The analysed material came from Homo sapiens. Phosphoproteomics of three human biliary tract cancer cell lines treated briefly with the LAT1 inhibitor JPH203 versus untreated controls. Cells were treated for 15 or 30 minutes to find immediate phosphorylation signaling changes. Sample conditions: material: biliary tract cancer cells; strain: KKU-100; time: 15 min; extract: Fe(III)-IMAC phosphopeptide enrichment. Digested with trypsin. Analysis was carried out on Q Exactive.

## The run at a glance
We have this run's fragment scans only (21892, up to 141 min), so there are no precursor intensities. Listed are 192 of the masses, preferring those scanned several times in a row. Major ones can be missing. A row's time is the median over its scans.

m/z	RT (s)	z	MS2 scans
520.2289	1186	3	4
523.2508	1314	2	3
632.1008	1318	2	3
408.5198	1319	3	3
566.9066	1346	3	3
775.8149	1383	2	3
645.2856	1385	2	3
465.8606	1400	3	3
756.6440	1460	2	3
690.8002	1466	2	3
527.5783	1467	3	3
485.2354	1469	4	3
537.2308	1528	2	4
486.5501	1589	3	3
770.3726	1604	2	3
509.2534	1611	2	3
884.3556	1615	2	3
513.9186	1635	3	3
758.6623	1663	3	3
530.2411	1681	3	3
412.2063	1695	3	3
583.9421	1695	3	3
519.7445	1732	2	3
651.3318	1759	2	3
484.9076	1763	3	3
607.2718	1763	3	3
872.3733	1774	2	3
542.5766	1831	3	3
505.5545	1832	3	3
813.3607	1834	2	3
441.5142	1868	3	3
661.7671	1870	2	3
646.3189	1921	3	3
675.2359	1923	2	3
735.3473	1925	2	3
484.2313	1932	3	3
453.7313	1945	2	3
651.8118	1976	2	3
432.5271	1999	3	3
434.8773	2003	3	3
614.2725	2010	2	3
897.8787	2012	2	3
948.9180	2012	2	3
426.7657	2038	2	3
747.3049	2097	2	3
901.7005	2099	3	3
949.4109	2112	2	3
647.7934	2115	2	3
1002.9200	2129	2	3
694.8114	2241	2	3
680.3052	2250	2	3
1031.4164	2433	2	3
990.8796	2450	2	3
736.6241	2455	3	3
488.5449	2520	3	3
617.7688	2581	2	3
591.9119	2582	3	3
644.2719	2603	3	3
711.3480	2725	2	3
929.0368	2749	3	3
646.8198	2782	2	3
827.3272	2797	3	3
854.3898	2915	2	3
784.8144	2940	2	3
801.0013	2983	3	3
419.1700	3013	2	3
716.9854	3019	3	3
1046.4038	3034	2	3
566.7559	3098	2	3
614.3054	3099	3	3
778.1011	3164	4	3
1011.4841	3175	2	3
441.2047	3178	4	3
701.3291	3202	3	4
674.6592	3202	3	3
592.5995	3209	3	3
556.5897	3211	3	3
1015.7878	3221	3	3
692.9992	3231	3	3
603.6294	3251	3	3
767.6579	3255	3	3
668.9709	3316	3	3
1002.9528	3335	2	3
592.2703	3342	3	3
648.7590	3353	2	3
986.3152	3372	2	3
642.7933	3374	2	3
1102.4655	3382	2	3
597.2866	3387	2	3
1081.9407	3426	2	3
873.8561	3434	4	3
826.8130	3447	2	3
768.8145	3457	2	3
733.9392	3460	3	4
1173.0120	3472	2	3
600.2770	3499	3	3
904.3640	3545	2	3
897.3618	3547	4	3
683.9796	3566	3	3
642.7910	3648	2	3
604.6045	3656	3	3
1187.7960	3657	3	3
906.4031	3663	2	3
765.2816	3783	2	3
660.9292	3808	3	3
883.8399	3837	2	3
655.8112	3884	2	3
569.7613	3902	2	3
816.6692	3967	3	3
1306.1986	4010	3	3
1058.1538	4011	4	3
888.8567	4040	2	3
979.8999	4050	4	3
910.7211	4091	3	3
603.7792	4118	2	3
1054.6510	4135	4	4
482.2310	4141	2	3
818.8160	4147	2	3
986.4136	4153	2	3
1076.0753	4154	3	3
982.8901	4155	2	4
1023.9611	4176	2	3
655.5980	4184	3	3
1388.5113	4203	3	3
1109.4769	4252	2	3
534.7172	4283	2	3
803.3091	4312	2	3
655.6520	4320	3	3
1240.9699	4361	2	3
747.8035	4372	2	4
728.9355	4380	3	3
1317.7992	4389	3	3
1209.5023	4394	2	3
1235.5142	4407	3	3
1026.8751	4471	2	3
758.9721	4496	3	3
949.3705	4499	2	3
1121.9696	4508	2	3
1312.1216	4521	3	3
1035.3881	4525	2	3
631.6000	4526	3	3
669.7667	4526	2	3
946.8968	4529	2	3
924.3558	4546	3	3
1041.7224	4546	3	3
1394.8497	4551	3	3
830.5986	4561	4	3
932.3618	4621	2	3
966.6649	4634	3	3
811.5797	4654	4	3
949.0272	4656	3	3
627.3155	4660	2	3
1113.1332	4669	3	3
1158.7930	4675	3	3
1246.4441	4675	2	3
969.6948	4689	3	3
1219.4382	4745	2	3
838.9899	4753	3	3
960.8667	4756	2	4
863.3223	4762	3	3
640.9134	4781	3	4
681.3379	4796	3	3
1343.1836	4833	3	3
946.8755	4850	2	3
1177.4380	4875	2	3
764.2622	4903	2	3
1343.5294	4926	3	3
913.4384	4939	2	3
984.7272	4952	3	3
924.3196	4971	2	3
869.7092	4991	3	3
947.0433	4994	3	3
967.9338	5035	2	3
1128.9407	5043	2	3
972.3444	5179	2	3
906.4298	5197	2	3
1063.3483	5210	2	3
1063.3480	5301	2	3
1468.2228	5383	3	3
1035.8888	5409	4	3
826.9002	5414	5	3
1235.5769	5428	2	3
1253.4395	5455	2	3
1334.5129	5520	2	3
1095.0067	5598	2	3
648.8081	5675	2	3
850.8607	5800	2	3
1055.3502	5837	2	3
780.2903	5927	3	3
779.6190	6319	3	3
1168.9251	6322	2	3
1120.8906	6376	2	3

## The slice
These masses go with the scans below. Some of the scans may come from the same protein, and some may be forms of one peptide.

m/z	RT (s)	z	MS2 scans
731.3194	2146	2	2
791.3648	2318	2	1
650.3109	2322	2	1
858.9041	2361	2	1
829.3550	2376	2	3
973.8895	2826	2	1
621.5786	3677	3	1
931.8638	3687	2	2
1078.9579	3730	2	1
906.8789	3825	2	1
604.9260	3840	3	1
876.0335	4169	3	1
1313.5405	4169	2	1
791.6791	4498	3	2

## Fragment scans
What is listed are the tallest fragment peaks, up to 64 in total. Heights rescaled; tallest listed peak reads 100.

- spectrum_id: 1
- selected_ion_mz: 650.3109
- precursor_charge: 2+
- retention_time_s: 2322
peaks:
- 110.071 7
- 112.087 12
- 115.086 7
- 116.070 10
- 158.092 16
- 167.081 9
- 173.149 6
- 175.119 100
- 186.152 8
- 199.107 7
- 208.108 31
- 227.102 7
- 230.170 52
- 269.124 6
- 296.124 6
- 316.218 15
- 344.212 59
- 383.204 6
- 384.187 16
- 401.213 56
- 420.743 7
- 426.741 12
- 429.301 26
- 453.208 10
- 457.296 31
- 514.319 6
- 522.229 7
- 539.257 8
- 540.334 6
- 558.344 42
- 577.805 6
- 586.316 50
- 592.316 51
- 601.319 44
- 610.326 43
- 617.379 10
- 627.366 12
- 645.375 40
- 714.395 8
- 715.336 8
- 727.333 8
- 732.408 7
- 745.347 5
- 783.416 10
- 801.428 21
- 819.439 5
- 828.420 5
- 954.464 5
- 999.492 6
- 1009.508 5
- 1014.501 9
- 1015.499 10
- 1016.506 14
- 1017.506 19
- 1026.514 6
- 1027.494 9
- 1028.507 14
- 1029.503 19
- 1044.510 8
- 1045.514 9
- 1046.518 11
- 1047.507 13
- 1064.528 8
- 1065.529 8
Best candidate: (+229.16)-NITSSS(+79.97)PER
Estimated confidence: near certain
Protein: Centriole and centriolar satellite protein OFD1 (OFD1, O75665)
Fragment annotation: 175.12: y1+ | 401.21: y3+ | 344.21: b1+ | 457.30: b2+ | 558.34: b3+ | 645.38: b4+ | 732.41: b5+ | 158.09: y1-NH3+ | 383.20: y3-H2O+ | 384.19: y3-NH3+ | 745.35: y7-H3PO4+ | 540.33: b3-H2O+ | 627.37: b4-H2O+ | 714.40: b5-H2O+ | 801.43: b6-H3PO4+ | 316.22: a1+ | 429.30: a2+ | 617.38: a4+ | 601.32: prec-H3PO4++ | 199.11: internal-PE-CO | 227.10: internal-PE | 112.09: imm. R-NH3 | 230.17: whole tag

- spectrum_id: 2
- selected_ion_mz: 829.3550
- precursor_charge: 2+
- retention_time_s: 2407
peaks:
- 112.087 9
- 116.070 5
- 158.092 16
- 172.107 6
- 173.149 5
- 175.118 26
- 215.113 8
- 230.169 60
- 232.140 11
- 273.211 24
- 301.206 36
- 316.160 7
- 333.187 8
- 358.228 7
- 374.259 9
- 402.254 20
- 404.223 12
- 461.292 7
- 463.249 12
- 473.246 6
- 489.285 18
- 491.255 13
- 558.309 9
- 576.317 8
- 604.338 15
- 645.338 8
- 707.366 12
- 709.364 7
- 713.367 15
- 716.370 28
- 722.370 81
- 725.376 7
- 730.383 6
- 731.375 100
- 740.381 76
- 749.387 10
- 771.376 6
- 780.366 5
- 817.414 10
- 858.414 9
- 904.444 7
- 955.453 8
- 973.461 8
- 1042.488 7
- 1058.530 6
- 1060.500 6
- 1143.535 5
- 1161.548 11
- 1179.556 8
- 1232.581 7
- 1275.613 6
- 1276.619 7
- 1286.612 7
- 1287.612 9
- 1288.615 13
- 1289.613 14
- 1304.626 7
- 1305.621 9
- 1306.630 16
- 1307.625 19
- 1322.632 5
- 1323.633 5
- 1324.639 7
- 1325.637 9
Best candidate: (+229.16)-ATSS(+79.97)SSGS(+79.97)LSATGR
Estimated confidence: toss-up
Alternative assignments: (+229.16)-ATSSS(+79.97)SGS(+79.97)LSATGR [long shot]; (+229.16)-ATSS(+79.97)SS(+79.97)GSLSATGR [long shot]; (+229.16)-ATSSS(+79.97)S(+79.97)GSLSATGR [long shot]
Protein: Lamin-B2 (LMNB2, Q03252)
Fragment annotation, taking the likeliest candidate: 175.12: y1+ | 232.14: y2+ | 333.19: y3+ | 404.22: y4+ | 491.26: y5+ | 604.34: y6+ | 301.21: b1+ | 402.25: b2+ | 489.29: b3+ | 158.09: y1-NH3+ | 215.11: y2-NH3+ | 316.16: y3-NH3+ | 473.25: y5-H2O+ | 730.38: y8-H3PO4+ | 817.41: y9-H3PO4+ | 904.44: y10-H3PO4+ | 558.31: b4-H3PO4+ | 645.34: b5-H3PO4+ | 273.21: a1+ | 374.26: a2+ | 461.29: a3+ | 780.37: prec-H3PO4++ | 112.09: imm. R-NH3 | 230.17: whole tag

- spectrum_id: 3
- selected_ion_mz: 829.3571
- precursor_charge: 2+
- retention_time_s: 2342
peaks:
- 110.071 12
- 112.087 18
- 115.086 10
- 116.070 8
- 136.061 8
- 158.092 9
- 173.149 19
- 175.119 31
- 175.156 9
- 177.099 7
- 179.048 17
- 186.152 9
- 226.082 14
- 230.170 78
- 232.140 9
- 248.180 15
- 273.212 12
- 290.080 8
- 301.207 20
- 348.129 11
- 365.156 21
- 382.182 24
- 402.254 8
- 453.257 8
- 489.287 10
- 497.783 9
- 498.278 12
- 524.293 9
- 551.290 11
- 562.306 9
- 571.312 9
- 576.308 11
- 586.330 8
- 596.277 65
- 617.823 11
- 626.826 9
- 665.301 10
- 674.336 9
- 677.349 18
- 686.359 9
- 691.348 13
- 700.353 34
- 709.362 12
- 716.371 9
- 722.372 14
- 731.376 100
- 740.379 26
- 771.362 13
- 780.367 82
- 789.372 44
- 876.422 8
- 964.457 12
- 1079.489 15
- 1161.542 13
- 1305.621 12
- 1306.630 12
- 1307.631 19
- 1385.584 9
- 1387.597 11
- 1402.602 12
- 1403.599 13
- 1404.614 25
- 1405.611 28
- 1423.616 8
Best candidate: (+229.16)-ATSSSSGS(+79.97)LS(+79.97)ATGR
Estimated confidence: long shot
Alternative assignments: (+229.16)-ATSSS(+79.97)SGSLS(+79.97)ATGR [long shot]; (+229.16)-ATSSSS(+79.97)GSLS(+79.97)ATGR [long shot]; (+229.16)-ATSS(+79.97)SSGSLS(+79.97)ATGR [long shot]
Protein: Lamin-B2 (LMNB2, Q03252)
Fragment annotation, taking the likeliest candidate: 175.12: y1+ | 232.14: y2+ | 301.21: b1+ | 402.25: b2+ | 489.29: b3+ | 158.09: y1-NH3+ | 586.33: y6-H3PO4+ | 876.42: b8-H3PO4+ | 273.21: a1+ | 780.37: prec-H3PO4++ | 112.09: imm. R-NH3 | 230.17: whole tag

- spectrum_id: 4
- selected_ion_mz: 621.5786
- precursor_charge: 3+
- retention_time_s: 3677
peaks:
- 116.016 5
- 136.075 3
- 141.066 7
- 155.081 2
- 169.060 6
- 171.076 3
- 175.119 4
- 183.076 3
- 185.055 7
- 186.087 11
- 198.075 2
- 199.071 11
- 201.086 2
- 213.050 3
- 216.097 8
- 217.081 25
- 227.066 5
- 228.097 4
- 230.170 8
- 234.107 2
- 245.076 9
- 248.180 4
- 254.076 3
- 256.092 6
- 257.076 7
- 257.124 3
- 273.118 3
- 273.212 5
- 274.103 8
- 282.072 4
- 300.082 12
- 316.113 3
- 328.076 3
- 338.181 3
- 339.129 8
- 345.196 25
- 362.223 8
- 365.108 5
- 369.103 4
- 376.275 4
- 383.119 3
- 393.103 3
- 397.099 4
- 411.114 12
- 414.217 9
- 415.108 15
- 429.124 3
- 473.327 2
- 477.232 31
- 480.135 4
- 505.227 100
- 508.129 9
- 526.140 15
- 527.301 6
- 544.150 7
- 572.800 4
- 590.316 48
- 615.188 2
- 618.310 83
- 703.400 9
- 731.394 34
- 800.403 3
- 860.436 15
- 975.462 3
Best candidate: (+229.16)-DC(+57.02)LIEDS(+79.97)DDEAGQS
Estimated confidence: near certain
Protein: Cytoplasmic tRNA 2-thiolation protein 2 (CTU2, Q2VPK5)
Fragment annotation: 234.11: y2+ | 345.20: b1+ | 505.23: b2+ | 618.31: b3+ | 731.39: b4+ | 860.44: b5+ | 975.46: b6+ | 216.10: y2-H2O+ | 217.08: y2-NH3+ | 273.12: y3-H2O+ | 274.10: y3-NH3+ | 477.23: a2+ | 590.32: a3+ | 703.40: a4+ | 183.08: internal-EA-H2O | 186.09: internal-GQ | 201.09: internal-EA | 227.07: internal-ED-H2O | 245.08: internal-ED | 257.12: internal-AGQ | 316.11: internal-DEA | 230.17: whole tag

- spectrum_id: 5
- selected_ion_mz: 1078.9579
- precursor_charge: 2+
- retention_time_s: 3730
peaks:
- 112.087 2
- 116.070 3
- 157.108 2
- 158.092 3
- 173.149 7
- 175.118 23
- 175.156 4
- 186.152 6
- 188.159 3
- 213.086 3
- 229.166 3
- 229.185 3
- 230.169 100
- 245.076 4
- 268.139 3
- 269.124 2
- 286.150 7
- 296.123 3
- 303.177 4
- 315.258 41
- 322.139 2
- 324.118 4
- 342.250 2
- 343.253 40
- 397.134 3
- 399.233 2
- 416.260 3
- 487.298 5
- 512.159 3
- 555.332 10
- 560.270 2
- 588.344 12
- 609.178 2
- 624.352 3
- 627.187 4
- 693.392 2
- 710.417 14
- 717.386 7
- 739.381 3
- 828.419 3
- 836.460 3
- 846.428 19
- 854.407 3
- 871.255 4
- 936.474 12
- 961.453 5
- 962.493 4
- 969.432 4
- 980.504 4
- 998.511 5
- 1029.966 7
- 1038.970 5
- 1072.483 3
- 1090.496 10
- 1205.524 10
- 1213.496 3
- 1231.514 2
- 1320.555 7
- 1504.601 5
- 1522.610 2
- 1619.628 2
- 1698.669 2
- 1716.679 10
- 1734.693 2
Best candidate: (+229.16)-LPDS(+79.97)DDDEDEETAIQR
Estimated confidence: near certain
Protein: Abscission/NoCut checkpoint regulator (ZFYVE19, Q96K21)
Fragment annotation: 175.12: y1+ | 303.18: y2+ | 416.26: y3+ | 487.30: y4+ | 588.34: y5+ | 717.39: y6+ | 846.43: y7+ | 961.45: y8+ | 1090.50: y9+ | 1205.52: y10+ | 1320.56: y11+ | 343.25: b1+ | 555.33: b3+ | 157.11: y1-H2O+ | 158.09: y1-NH3+ | 286.15: y2-NH3+ | 399.23: y3-NH3+ | 828.42: y7-H2O+ | 1072.48: y9-H2O+ | 1504.60: y13-H3PO4+ | 1619.63: y14-H3PO4+ | 1716.68: y15-H3PO4+ | 624.35: b4-H3PO4+ | 739.38: b5-H3PO4+ | 854.41: b6-H3PO4+ | 969.43: b7-H3PO4+ | 1213.50: b9-H3PO4+ | 315.26: a1+ | 1029.97: prec-H3PO4++ | 213.09: internal-PD | 245.08: internal-DE | 112.09: imm. R-NH3 | 230.17: whole tag

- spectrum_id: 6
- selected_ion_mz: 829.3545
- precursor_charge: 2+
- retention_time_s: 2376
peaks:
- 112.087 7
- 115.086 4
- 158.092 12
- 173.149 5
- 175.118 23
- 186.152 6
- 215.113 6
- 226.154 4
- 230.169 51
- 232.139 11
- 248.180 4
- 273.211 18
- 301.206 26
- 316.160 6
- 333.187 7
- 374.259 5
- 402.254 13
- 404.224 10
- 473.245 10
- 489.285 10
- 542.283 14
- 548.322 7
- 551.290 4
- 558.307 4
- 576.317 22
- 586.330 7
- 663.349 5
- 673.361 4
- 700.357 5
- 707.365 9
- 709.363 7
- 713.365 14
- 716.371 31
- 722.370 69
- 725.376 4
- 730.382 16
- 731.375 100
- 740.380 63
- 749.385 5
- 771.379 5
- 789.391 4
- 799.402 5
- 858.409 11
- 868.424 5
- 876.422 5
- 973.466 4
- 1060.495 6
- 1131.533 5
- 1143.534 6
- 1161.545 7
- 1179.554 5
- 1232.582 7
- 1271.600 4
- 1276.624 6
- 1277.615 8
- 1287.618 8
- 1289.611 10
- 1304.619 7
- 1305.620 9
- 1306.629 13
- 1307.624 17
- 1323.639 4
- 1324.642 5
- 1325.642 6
Best candidate: (+229.16)-ATSSSS(+79.97)GSLS(+79.97)ATGR
Estimated confidence: very likely
Protein: Lamin-B2 (LMNB2, Q03252)
Fragment annotation: 175.12: y1+ | 232.14: y2+ | 333.19: y3+ | 404.22: y4+ | 301.21: b1+ | 402.25: b2+ | 489.29: b3+ | 576.32: b4+ | 663.35: b5+ | 158.09: y1-NH3+ | 215.11: y2-NH3+ | 316.16: y3-NH3+ | 473.25: y5-H3PO4+ | 586.33: y6-H3PO4+ | 673.36: y7-H3PO4+ | 730.38: y8-H3PO4+ | 558.31: b4-H2O+ | 789.39: b7-H3PO4+ | 876.42: b8-H3PO4+ | 273.21: a1+ | 374.26: a2+ | 548.32: a4+ | 112.09: imm. R-NH3 | 230.17: whole tag

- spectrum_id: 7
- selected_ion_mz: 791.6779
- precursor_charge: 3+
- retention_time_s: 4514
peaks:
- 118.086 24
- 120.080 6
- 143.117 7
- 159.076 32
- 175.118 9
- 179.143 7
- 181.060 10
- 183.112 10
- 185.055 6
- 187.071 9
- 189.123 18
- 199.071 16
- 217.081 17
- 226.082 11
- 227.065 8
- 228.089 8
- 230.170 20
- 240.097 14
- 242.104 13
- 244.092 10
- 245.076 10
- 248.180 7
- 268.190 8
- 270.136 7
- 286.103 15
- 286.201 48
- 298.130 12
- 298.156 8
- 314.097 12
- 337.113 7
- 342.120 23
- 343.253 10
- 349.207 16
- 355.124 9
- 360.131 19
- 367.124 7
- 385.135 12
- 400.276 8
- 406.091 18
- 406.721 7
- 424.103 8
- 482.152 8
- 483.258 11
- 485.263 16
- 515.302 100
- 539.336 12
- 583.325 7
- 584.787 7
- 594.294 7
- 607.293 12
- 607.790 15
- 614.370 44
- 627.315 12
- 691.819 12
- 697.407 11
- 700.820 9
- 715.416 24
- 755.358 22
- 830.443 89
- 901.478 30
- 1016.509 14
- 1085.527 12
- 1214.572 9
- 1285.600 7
Best candidate: (+229.16)-LGDVTDADS(+79.97)EADENEQVSAV
Estimated confidence: near certain
Protein: Rap guanine nucleotide exchange factor 6 (RAPGEF6, Q8TEU7)
Fragment annotation: 118.09: y1+ | 189.12: y2+ | 343.25: b1+ | 400.28: b2+ | 515.30: b3+ | 614.37: b4+ | 715.42: b5+ | 830.44: b6+ | 901.48: b7+ | 1016.51: b8+ | 697.41: b5-H2O+ | 1085.53: b9-H3PO4+ | 1214.57: b10-H3PO4+ | 1285.60: b11-H3PO4+ | 159.08: internal-SA | 187.07: internal-DA | 199.07: internal-TD-H2O | 217.08: internal-TD | 226.08: internal-EN-H2O | 227.07: internal-DE-H2O | 244.09: internal-EN | 245.08: internal-DE | 230.17: whole tag

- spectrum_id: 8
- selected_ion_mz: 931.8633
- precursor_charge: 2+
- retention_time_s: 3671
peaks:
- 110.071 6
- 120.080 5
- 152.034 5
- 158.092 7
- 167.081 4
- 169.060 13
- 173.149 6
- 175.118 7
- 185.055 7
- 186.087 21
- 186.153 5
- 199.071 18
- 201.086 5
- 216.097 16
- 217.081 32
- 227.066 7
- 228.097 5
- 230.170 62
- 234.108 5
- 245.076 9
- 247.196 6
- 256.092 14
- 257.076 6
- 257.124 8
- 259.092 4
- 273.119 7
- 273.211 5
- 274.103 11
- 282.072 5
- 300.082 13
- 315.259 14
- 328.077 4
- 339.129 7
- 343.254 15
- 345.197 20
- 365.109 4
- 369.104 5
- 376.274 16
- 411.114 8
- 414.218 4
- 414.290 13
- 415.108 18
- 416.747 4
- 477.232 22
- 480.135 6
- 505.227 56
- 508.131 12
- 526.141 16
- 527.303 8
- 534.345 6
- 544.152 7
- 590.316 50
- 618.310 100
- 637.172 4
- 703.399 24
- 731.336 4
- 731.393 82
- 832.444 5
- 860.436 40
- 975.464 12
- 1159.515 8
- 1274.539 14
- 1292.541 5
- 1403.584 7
The same neutral mass as scan 4, in a different charge state and at about the same time. Shared peaks include scan 4's b1+, b2+, b3+, b4+, b5+, b6+ and y2+.
Best candidate: (+229.16)-DC(+57.02)LIEDS(+79.97)DDEAGQS
Estimated confidence: near certain
Protein: Cytoplasmic tRNA 2-thiolation protein 2 (CTU2, Q2VPK5)
Fragment annotation: 234.11: y2+ | 345.20: b1+ | 505.23: b2+ | 618.31: b3+ | 731.39: b4+ | 860.44: b5+ | 975.46: b6+ | 216.10: y2-H2O+ | 217.08: y2-NH3+ | 273.12: y3-H2O+ | 274.10: y3-NH3+ | 1159.52: b8-H3PO4+ | 1274.54: b9-H3PO4+ | 1403.58: b10-H3PO4+ | 477.23: a2+ | 590.32: a3+ | 703.40: a4+ | 832.44: a5+ | 158.09: internal-GQ-CO | 186.09: internal-GQ | 201.09: internal-EA | 227.07: internal-ED-H2O | 245.08: internal-ED | 257.12: internal-AGQ | 230.17: whole tag

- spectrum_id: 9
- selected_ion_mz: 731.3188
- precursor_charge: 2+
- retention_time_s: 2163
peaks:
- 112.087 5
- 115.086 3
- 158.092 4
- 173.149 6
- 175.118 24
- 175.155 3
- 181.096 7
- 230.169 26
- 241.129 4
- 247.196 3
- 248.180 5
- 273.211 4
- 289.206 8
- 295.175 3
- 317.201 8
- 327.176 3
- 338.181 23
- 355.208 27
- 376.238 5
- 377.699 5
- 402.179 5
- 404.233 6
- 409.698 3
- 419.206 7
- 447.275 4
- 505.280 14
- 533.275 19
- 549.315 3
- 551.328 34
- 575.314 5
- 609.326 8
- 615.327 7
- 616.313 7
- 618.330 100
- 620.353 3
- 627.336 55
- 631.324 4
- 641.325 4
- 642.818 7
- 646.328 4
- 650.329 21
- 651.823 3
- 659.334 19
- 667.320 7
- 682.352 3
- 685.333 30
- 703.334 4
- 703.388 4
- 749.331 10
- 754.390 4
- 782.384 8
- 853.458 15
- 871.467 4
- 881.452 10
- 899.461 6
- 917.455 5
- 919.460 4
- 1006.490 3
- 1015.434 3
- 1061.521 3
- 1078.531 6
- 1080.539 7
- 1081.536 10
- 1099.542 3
Best candidate: (+229.16)-SSEM(+15.99)S(+79.97)PVPM(+15.99)R
Estimated confidence: near certain
Protein: Rap guanine nucleotide exchange factor 6 (RAPGEF6, Q8TEU7)
Fragment annotation: 175.12: y1+ | 419.21: y3+ | 615.33: y5+ | 317.20: b1+ | 404.23: b2+ | 533.28: b3+ | 158.09: y1-NH3+ | 355.21: y3-CH4SO+ | 402.18: y3-NH3+ | 551.33: y5-CH4SO+ | 616.31: b4-CH4SO+ | 749.33: b5-H3PO4+ | 289.21: a1+ | 376.24: a2+ | 505.28: a3+ | 112.09: imm. R-NH3 | 230.17: whole tag

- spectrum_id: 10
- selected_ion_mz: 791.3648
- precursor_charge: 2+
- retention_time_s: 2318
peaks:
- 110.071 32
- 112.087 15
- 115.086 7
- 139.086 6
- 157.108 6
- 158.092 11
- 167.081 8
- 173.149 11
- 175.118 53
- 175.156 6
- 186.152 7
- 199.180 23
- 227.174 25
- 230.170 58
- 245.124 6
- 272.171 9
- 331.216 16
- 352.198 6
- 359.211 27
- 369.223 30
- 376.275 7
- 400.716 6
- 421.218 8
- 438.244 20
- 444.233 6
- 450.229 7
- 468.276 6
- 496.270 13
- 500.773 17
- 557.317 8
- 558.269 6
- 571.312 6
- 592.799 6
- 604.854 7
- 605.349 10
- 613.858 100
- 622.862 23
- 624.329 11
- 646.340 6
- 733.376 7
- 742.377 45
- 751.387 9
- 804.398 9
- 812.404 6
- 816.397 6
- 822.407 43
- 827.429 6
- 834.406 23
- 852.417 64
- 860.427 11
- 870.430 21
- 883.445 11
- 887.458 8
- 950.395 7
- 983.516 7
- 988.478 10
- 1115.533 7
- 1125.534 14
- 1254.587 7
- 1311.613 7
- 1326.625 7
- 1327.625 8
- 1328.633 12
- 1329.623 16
Best candidate: (+229.16)-EHQTSAYS(+79.97)PPR
Estimated confidence: near certain
Protein: Abscission/NoCut checkpoint regulator (ZFYVE19, Q96K21)
Fragment annotation: 175.12: y1+ | 272.17: y2+ | 369.22: y3+ | 359.21: b1+ | 496.27: b2+ | 624.33: b3+ | 812.40: b5+ | 883.45: b6+ | 157.11: y1-H2O+ | 158.09: y1-NH3+ | 352.20: y3-NH3+ | 438.24: y4-H3PO4+ | 860.43: y8-H3PO4+ | 988.48: y9-H3PO4+ | 1125.53: y10-H3PO4+ | 1115.53: b8-H3PO4+ | 558.27: b8-H3PO4++ | 331.22: a1+ | 468.28: a2+ | 742.38: prec-H3PO4++ | 110.07: imm. H | 112.09: imm. R-NH3 | 230.17: whole tag

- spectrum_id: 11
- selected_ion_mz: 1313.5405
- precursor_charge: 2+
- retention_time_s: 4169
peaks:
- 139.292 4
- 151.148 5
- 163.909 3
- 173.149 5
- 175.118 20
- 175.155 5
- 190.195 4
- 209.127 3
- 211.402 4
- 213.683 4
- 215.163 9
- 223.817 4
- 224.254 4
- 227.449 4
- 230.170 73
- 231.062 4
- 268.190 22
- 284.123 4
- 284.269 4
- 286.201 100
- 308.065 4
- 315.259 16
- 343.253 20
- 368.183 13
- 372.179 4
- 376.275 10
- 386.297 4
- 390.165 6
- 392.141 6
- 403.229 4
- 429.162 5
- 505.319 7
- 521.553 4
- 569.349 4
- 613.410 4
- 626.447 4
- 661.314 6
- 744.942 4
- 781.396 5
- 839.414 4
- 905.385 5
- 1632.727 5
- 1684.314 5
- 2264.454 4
Best candidate: (+229.16)-LPEGPVDS(+79.97)EDDEEEDEEIDR
Estimated confidence: very likely
Protein: Rap guanine nucleotide exchange factor 6 (RAPGEF6, Q8TEU7)
Fragment annotation: 175.12: y1+ | 403.23: y3+ | 661.31: y5+ | 905.39: y7+ | 343.25: b1+ | 569.35: b3+ | 315.26: a1+ | 230.17: whole tag

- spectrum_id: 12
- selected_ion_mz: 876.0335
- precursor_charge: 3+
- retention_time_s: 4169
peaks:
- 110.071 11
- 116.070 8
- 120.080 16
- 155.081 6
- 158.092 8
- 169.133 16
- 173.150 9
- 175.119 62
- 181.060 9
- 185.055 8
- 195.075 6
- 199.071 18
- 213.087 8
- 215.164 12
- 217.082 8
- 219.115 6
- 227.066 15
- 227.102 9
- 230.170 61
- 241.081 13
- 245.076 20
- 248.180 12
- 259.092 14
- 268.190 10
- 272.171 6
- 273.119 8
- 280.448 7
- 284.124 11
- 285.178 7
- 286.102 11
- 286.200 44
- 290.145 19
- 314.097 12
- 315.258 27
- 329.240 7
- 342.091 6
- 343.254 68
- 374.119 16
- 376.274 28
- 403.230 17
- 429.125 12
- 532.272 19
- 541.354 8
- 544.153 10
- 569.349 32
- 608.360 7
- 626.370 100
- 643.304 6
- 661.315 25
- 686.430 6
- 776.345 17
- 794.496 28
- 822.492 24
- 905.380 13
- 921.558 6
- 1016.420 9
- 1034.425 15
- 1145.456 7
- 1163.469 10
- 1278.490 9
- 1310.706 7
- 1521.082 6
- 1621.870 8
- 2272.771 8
Same neutral mass as scan 11, at another charge and at about the same time. Recurring here: scan 11's b1+, b3+, y1+, y3+, y5+ and y7+.
Best candidate: (+229.16)-LPEGPVDS(+79.97)EDDEEEDEEIDR
Estimated confidence: near certain
Protein: Rap guanine nucleotide exchange factor 6 (RAPGEF6, Q8TEU7)
Fragment annotation: 175.12: y1+ | 290.15: y2+ | 403.23: y3+ | 532.27: y4+ | 661.32: y5+ | 776.35: y6+ | 905.38: y7+ | 1034.43: y8+ | 1163.47: y9+ | 1278.49: y10+ | 343.25: b1+ | 569.35: b3+ | 626.37: b4+ | 822.49: b6+ | 158.09: y1-NH3+ | 273.12: y2-NH3+ | 643.30: y5-H2O+ | 1016.42: y8-H2O+ | 1145.46: y9-H2O+ | 608.36: b4-H2O+ | 315.26: a1+ | 541.35: a3+ | 794.50: a6+ | 155.08: internal-GP | 217.08: internal-ED-CO | 227.07: internal-ED-H2O | 227.10: internal-PE | 241.08: internal-EE-H2O | 245.08: internal-ED | 259.09: internal-EE | 284.12: internal-PEG | 374.12: internal-DEE | 230.17: whole tag

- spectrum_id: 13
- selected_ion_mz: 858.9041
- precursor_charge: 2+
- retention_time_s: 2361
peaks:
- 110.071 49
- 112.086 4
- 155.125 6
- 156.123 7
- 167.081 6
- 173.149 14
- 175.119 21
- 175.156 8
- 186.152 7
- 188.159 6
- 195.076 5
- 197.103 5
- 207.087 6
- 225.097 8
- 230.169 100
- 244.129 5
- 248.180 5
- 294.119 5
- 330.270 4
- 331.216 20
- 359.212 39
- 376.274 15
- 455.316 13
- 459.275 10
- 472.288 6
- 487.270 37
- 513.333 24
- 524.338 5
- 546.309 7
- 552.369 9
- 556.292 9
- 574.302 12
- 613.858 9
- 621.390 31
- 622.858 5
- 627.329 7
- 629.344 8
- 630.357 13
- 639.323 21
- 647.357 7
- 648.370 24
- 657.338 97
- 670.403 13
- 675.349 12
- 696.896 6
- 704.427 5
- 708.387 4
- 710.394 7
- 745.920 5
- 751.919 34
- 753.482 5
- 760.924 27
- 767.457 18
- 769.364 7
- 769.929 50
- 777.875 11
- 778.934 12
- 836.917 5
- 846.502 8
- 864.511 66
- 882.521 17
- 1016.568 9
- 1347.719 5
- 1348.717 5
Best candidate: (+229.16)-EQST(+79.97)PPK(+229.16)S(+79.97)PQ
Estimated confidence: very likely
Protein: La-related protein 4B (LARP4B, Q92615)
Fragment annotation: 244.13: y2+ | 359.21: b1+ | 487.27: b2+ | 574.30: b3+ | 670.40: y4-H3PO4+ | 767.46: y5-H3PO4+ | 864.51: y6-H3PO4+ | 556.29: b3-H2O+ | 657.34: b4-H3PO4+ | 331.22: a1+ | 459.28: a2+ | 546.31: a3+ | 552.37: internal-PPK(+229.16) | 230.17: whole tag

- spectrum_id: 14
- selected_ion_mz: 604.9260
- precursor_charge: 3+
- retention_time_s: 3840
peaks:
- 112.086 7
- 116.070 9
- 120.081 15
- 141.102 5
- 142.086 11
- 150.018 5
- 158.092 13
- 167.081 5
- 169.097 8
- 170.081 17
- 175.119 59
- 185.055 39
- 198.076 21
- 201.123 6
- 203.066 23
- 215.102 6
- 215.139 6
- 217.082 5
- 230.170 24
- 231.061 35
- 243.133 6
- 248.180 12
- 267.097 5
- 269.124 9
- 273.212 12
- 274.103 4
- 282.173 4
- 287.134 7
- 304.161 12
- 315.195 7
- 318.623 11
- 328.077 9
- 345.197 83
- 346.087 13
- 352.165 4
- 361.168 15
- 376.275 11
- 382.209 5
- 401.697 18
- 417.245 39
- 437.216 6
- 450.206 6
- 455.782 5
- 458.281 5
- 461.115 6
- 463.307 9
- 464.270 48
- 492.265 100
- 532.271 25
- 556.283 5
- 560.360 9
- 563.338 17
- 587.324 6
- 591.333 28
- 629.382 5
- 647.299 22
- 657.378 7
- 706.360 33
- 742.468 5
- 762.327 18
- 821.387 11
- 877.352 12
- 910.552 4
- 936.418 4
Best candidate: (+229.16)-DFVDDDDDDDLER
Estimated confidence: near certain
Protein: Spermatogenesis-defective protein 39 homolog (VIPAS39, Q9H9C1)
Fragment annotation: 175.12: y1+ | 304.16: y2+ | 417.25: y3+ | 532.27: y4+ | 647.30: y5+ | 762.33: y6+ | 877.35: y7+ | 345.20: b1+ | 492.27: b2+ | 591.33: b3+ | 706.36: b4+ | 821.39: b5+ | 936.42: b6+ | 158.09: y1-NH3+ | 287.13: y2-NH3+ | 464.27: a2+ | 563.34: a3+ | 203.07: internal-DD-CO | 215.10: internal-VD | 215.14: internal-LE-CO | 231.06: internal-DD | 243.13: internal-LE | 346.09: internal-DDD | 461.12: internal-DDDD | 112.09: imm. R-NH3 | 120.08: imm. F | 230.17: whole tag

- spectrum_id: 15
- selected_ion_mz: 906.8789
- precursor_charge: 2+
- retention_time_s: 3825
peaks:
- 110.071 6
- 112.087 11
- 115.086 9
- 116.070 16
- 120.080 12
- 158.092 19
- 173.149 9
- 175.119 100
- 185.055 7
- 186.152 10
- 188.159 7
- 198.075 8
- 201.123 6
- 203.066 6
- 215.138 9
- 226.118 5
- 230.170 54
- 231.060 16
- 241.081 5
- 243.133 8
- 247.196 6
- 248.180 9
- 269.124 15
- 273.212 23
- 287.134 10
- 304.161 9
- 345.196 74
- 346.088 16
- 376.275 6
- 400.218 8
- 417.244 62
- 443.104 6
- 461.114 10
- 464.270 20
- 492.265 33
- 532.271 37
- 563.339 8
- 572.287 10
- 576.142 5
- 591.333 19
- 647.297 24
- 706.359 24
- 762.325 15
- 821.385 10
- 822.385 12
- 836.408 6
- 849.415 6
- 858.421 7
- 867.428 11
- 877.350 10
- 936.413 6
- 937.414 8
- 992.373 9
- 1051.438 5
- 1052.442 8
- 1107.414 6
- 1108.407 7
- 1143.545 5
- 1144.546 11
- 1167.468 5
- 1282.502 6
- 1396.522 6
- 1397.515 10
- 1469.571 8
Same neutral mass as scan 14, in a different charge state and at about the same time. The peaks in common include that scan's b6+, y1+, y2+, y3+, y4+, y5+, y6+ and y7+.
Best candidate: (+229.16)-DFVDDDDDDDLER
Estimated confidence: very likely
Protein: Spermatogenesis-defective protein 39 homolog (VIPAS39, Q9H9C1)
Fragment annotation: 175.12: y1+ | 304.16: y2+ | 417.24: y3+ | 532.27: y4+ | 647.30: y5+ | 762.33: y6+ | 877.35: y7+ | 992.37: y8+ | 1107.41: y9+ | 345.20: b1+ | 492.27: b2+ | 591.33: b3+ | 706.36: b4+ | 821.39: b5+ | 936.41: b6+ | 1051.44: b7+ | 1396.52: b10+ | 158.09: y1-NH3+ | 287.13: y2-NH3+ | 400.22: y3-NH3+ | 464.27: a2+ | 563.34: a3+ | 203.07: internal-DD-CO | 215.14: internal-LE-CO | 231.06: internal-DD | 243.13: internal-LE | 346.09: internal-DDD | 461.11: internal-DDDD | 112.09: imm. R-NH3 | 120.08: imm. F | 230.17: whole tag | 1108.41: y9+ isotope | 1397.52: b10+ isotope

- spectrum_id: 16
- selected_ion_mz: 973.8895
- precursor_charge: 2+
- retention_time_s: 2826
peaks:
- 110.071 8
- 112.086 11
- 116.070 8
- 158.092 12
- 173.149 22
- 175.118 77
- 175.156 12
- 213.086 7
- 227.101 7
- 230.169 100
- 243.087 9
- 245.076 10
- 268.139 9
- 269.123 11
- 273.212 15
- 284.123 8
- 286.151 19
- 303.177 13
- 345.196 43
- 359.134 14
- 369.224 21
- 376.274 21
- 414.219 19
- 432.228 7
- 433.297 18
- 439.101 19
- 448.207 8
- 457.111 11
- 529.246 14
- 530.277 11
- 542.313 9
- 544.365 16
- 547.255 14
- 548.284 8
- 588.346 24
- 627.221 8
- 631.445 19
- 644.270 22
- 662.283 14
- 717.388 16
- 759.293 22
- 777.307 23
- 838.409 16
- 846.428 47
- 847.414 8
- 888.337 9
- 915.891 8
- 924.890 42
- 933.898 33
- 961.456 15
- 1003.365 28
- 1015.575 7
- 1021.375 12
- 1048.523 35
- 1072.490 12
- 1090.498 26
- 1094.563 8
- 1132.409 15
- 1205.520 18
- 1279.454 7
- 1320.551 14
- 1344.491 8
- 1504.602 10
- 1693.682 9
Compared with scan 5, this peptide measures about 210.14 Da lighter. Recurring here: scan 5's y2+, y5+, y6+, y7+, y8+, y9+, y10+ and y11+. Shifted by that mass: that scan's b3+ to 345.20 (b1+ here).
Best candidate: (+229.16)-DS(+79.97)DDDEDEETAIQR
Estimated confidence: near certain
Protein: Abscission/NoCut checkpoint regulator (ZFYVE19, Q96K21)
Fragment annotation: 175.12: y1+ | 303.18: y2+ | 588.35: y5+ | 717.39: y6+ | 846.43: y7+ | 961.46: y8+ | 1090.50: y9+ | 1205.52: y10+ | 1320.55: y11+ | 345.20: b1+ | 627.22: b3+ | 158.09: y1-NH3+ | 286.15: y2-NH3+ | 1072.49: y9-H2O+ | 1504.60: y13-H3PO4+ | 414.22: b2-H3PO4+ | 529.25: b3-H3PO4+ | 644.27: b4-H3PO4+ | 759.29: b5-H3PO4+ | 888.34: b6-H3PO4+ | 1003.37: b7-H3PO4+ | 1132.41: b8-H3PO4+ | 924.89: prec-H3PO4++ | 245.08: internal-DE | 112.09: imm. R-NH3 | 230.17: whole tag

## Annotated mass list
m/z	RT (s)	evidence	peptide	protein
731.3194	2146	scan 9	(+229.16)-SSEM(+15.99)S(+79.97)PVPM(+15.99)R	RAPGEF6
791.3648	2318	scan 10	(+229.16)-EHQTSAYS(+79.97)PPR	ZFYVE19
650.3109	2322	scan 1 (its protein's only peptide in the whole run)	(+229.16)-NITSSS(+79.97)PER	OFD1 (rests on one peptide)
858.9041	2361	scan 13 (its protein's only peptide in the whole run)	(+229.16)-EQST(+79.97)PPK(+229.16)S(+79.97)PQ	LARP4B (rests on one peptide)
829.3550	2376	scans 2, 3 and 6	(+229.16)-ATSSSS(+79.97)GSLS(+79.97)ATGR	LMNB2
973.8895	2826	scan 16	(+229.16)-DS(+79.97)DDDEDEETAIQR	ZFYVE19
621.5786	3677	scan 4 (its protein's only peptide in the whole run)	(+229.16)-DC(+57.02)LIEDS(+79.97)DDEAGQS	CTU2 (rests on one peptide)
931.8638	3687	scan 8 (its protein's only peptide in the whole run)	(+229.16)-DC(+57.02)LIEDS(+79.97)DDEAGQS	CTU2 (rests on one peptide)
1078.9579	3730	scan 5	(+229.16)-LPDS(+79.97)DDDEDEETAIQR	ZFYVE19
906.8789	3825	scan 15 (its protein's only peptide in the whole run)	(+229.16)-DFVDDDDDDDLER	VIPAS39 (rests on one peptide)
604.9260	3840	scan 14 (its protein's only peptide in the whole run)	(+229.16)-DFVDDDDDDDLER	VIPAS39 (rests on one peptide)
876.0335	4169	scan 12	(+229.16)-LPEGPVDS(+79.97)EDDEEEDEEIDR	RAPGEF6
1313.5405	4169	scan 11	(+229.16)-LPEGPVDS(+79.97)EDDEEEDEEIDR	RAPGEF6
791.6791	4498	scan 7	(+229.16)-LGDVTDADS(+79.97)EADENEQVSAV	RAPGEF6

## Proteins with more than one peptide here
- Scans 5, 10 and 16: 3 peptides of Abscission/NoCut checkpoint regulator (ZFYVE19, Q96K21). These scans cover residues 351-366 and 456-466 of its 471 residues.
- Scans 7, 9, 11 and 12: 3 peptides of Rap guanine nucleotide exchange factor 6 (RAPGEF6, Q8TEU7). These scans cover residues 223-242, 1153-1162 and 1582-1601 of its 1601 residues.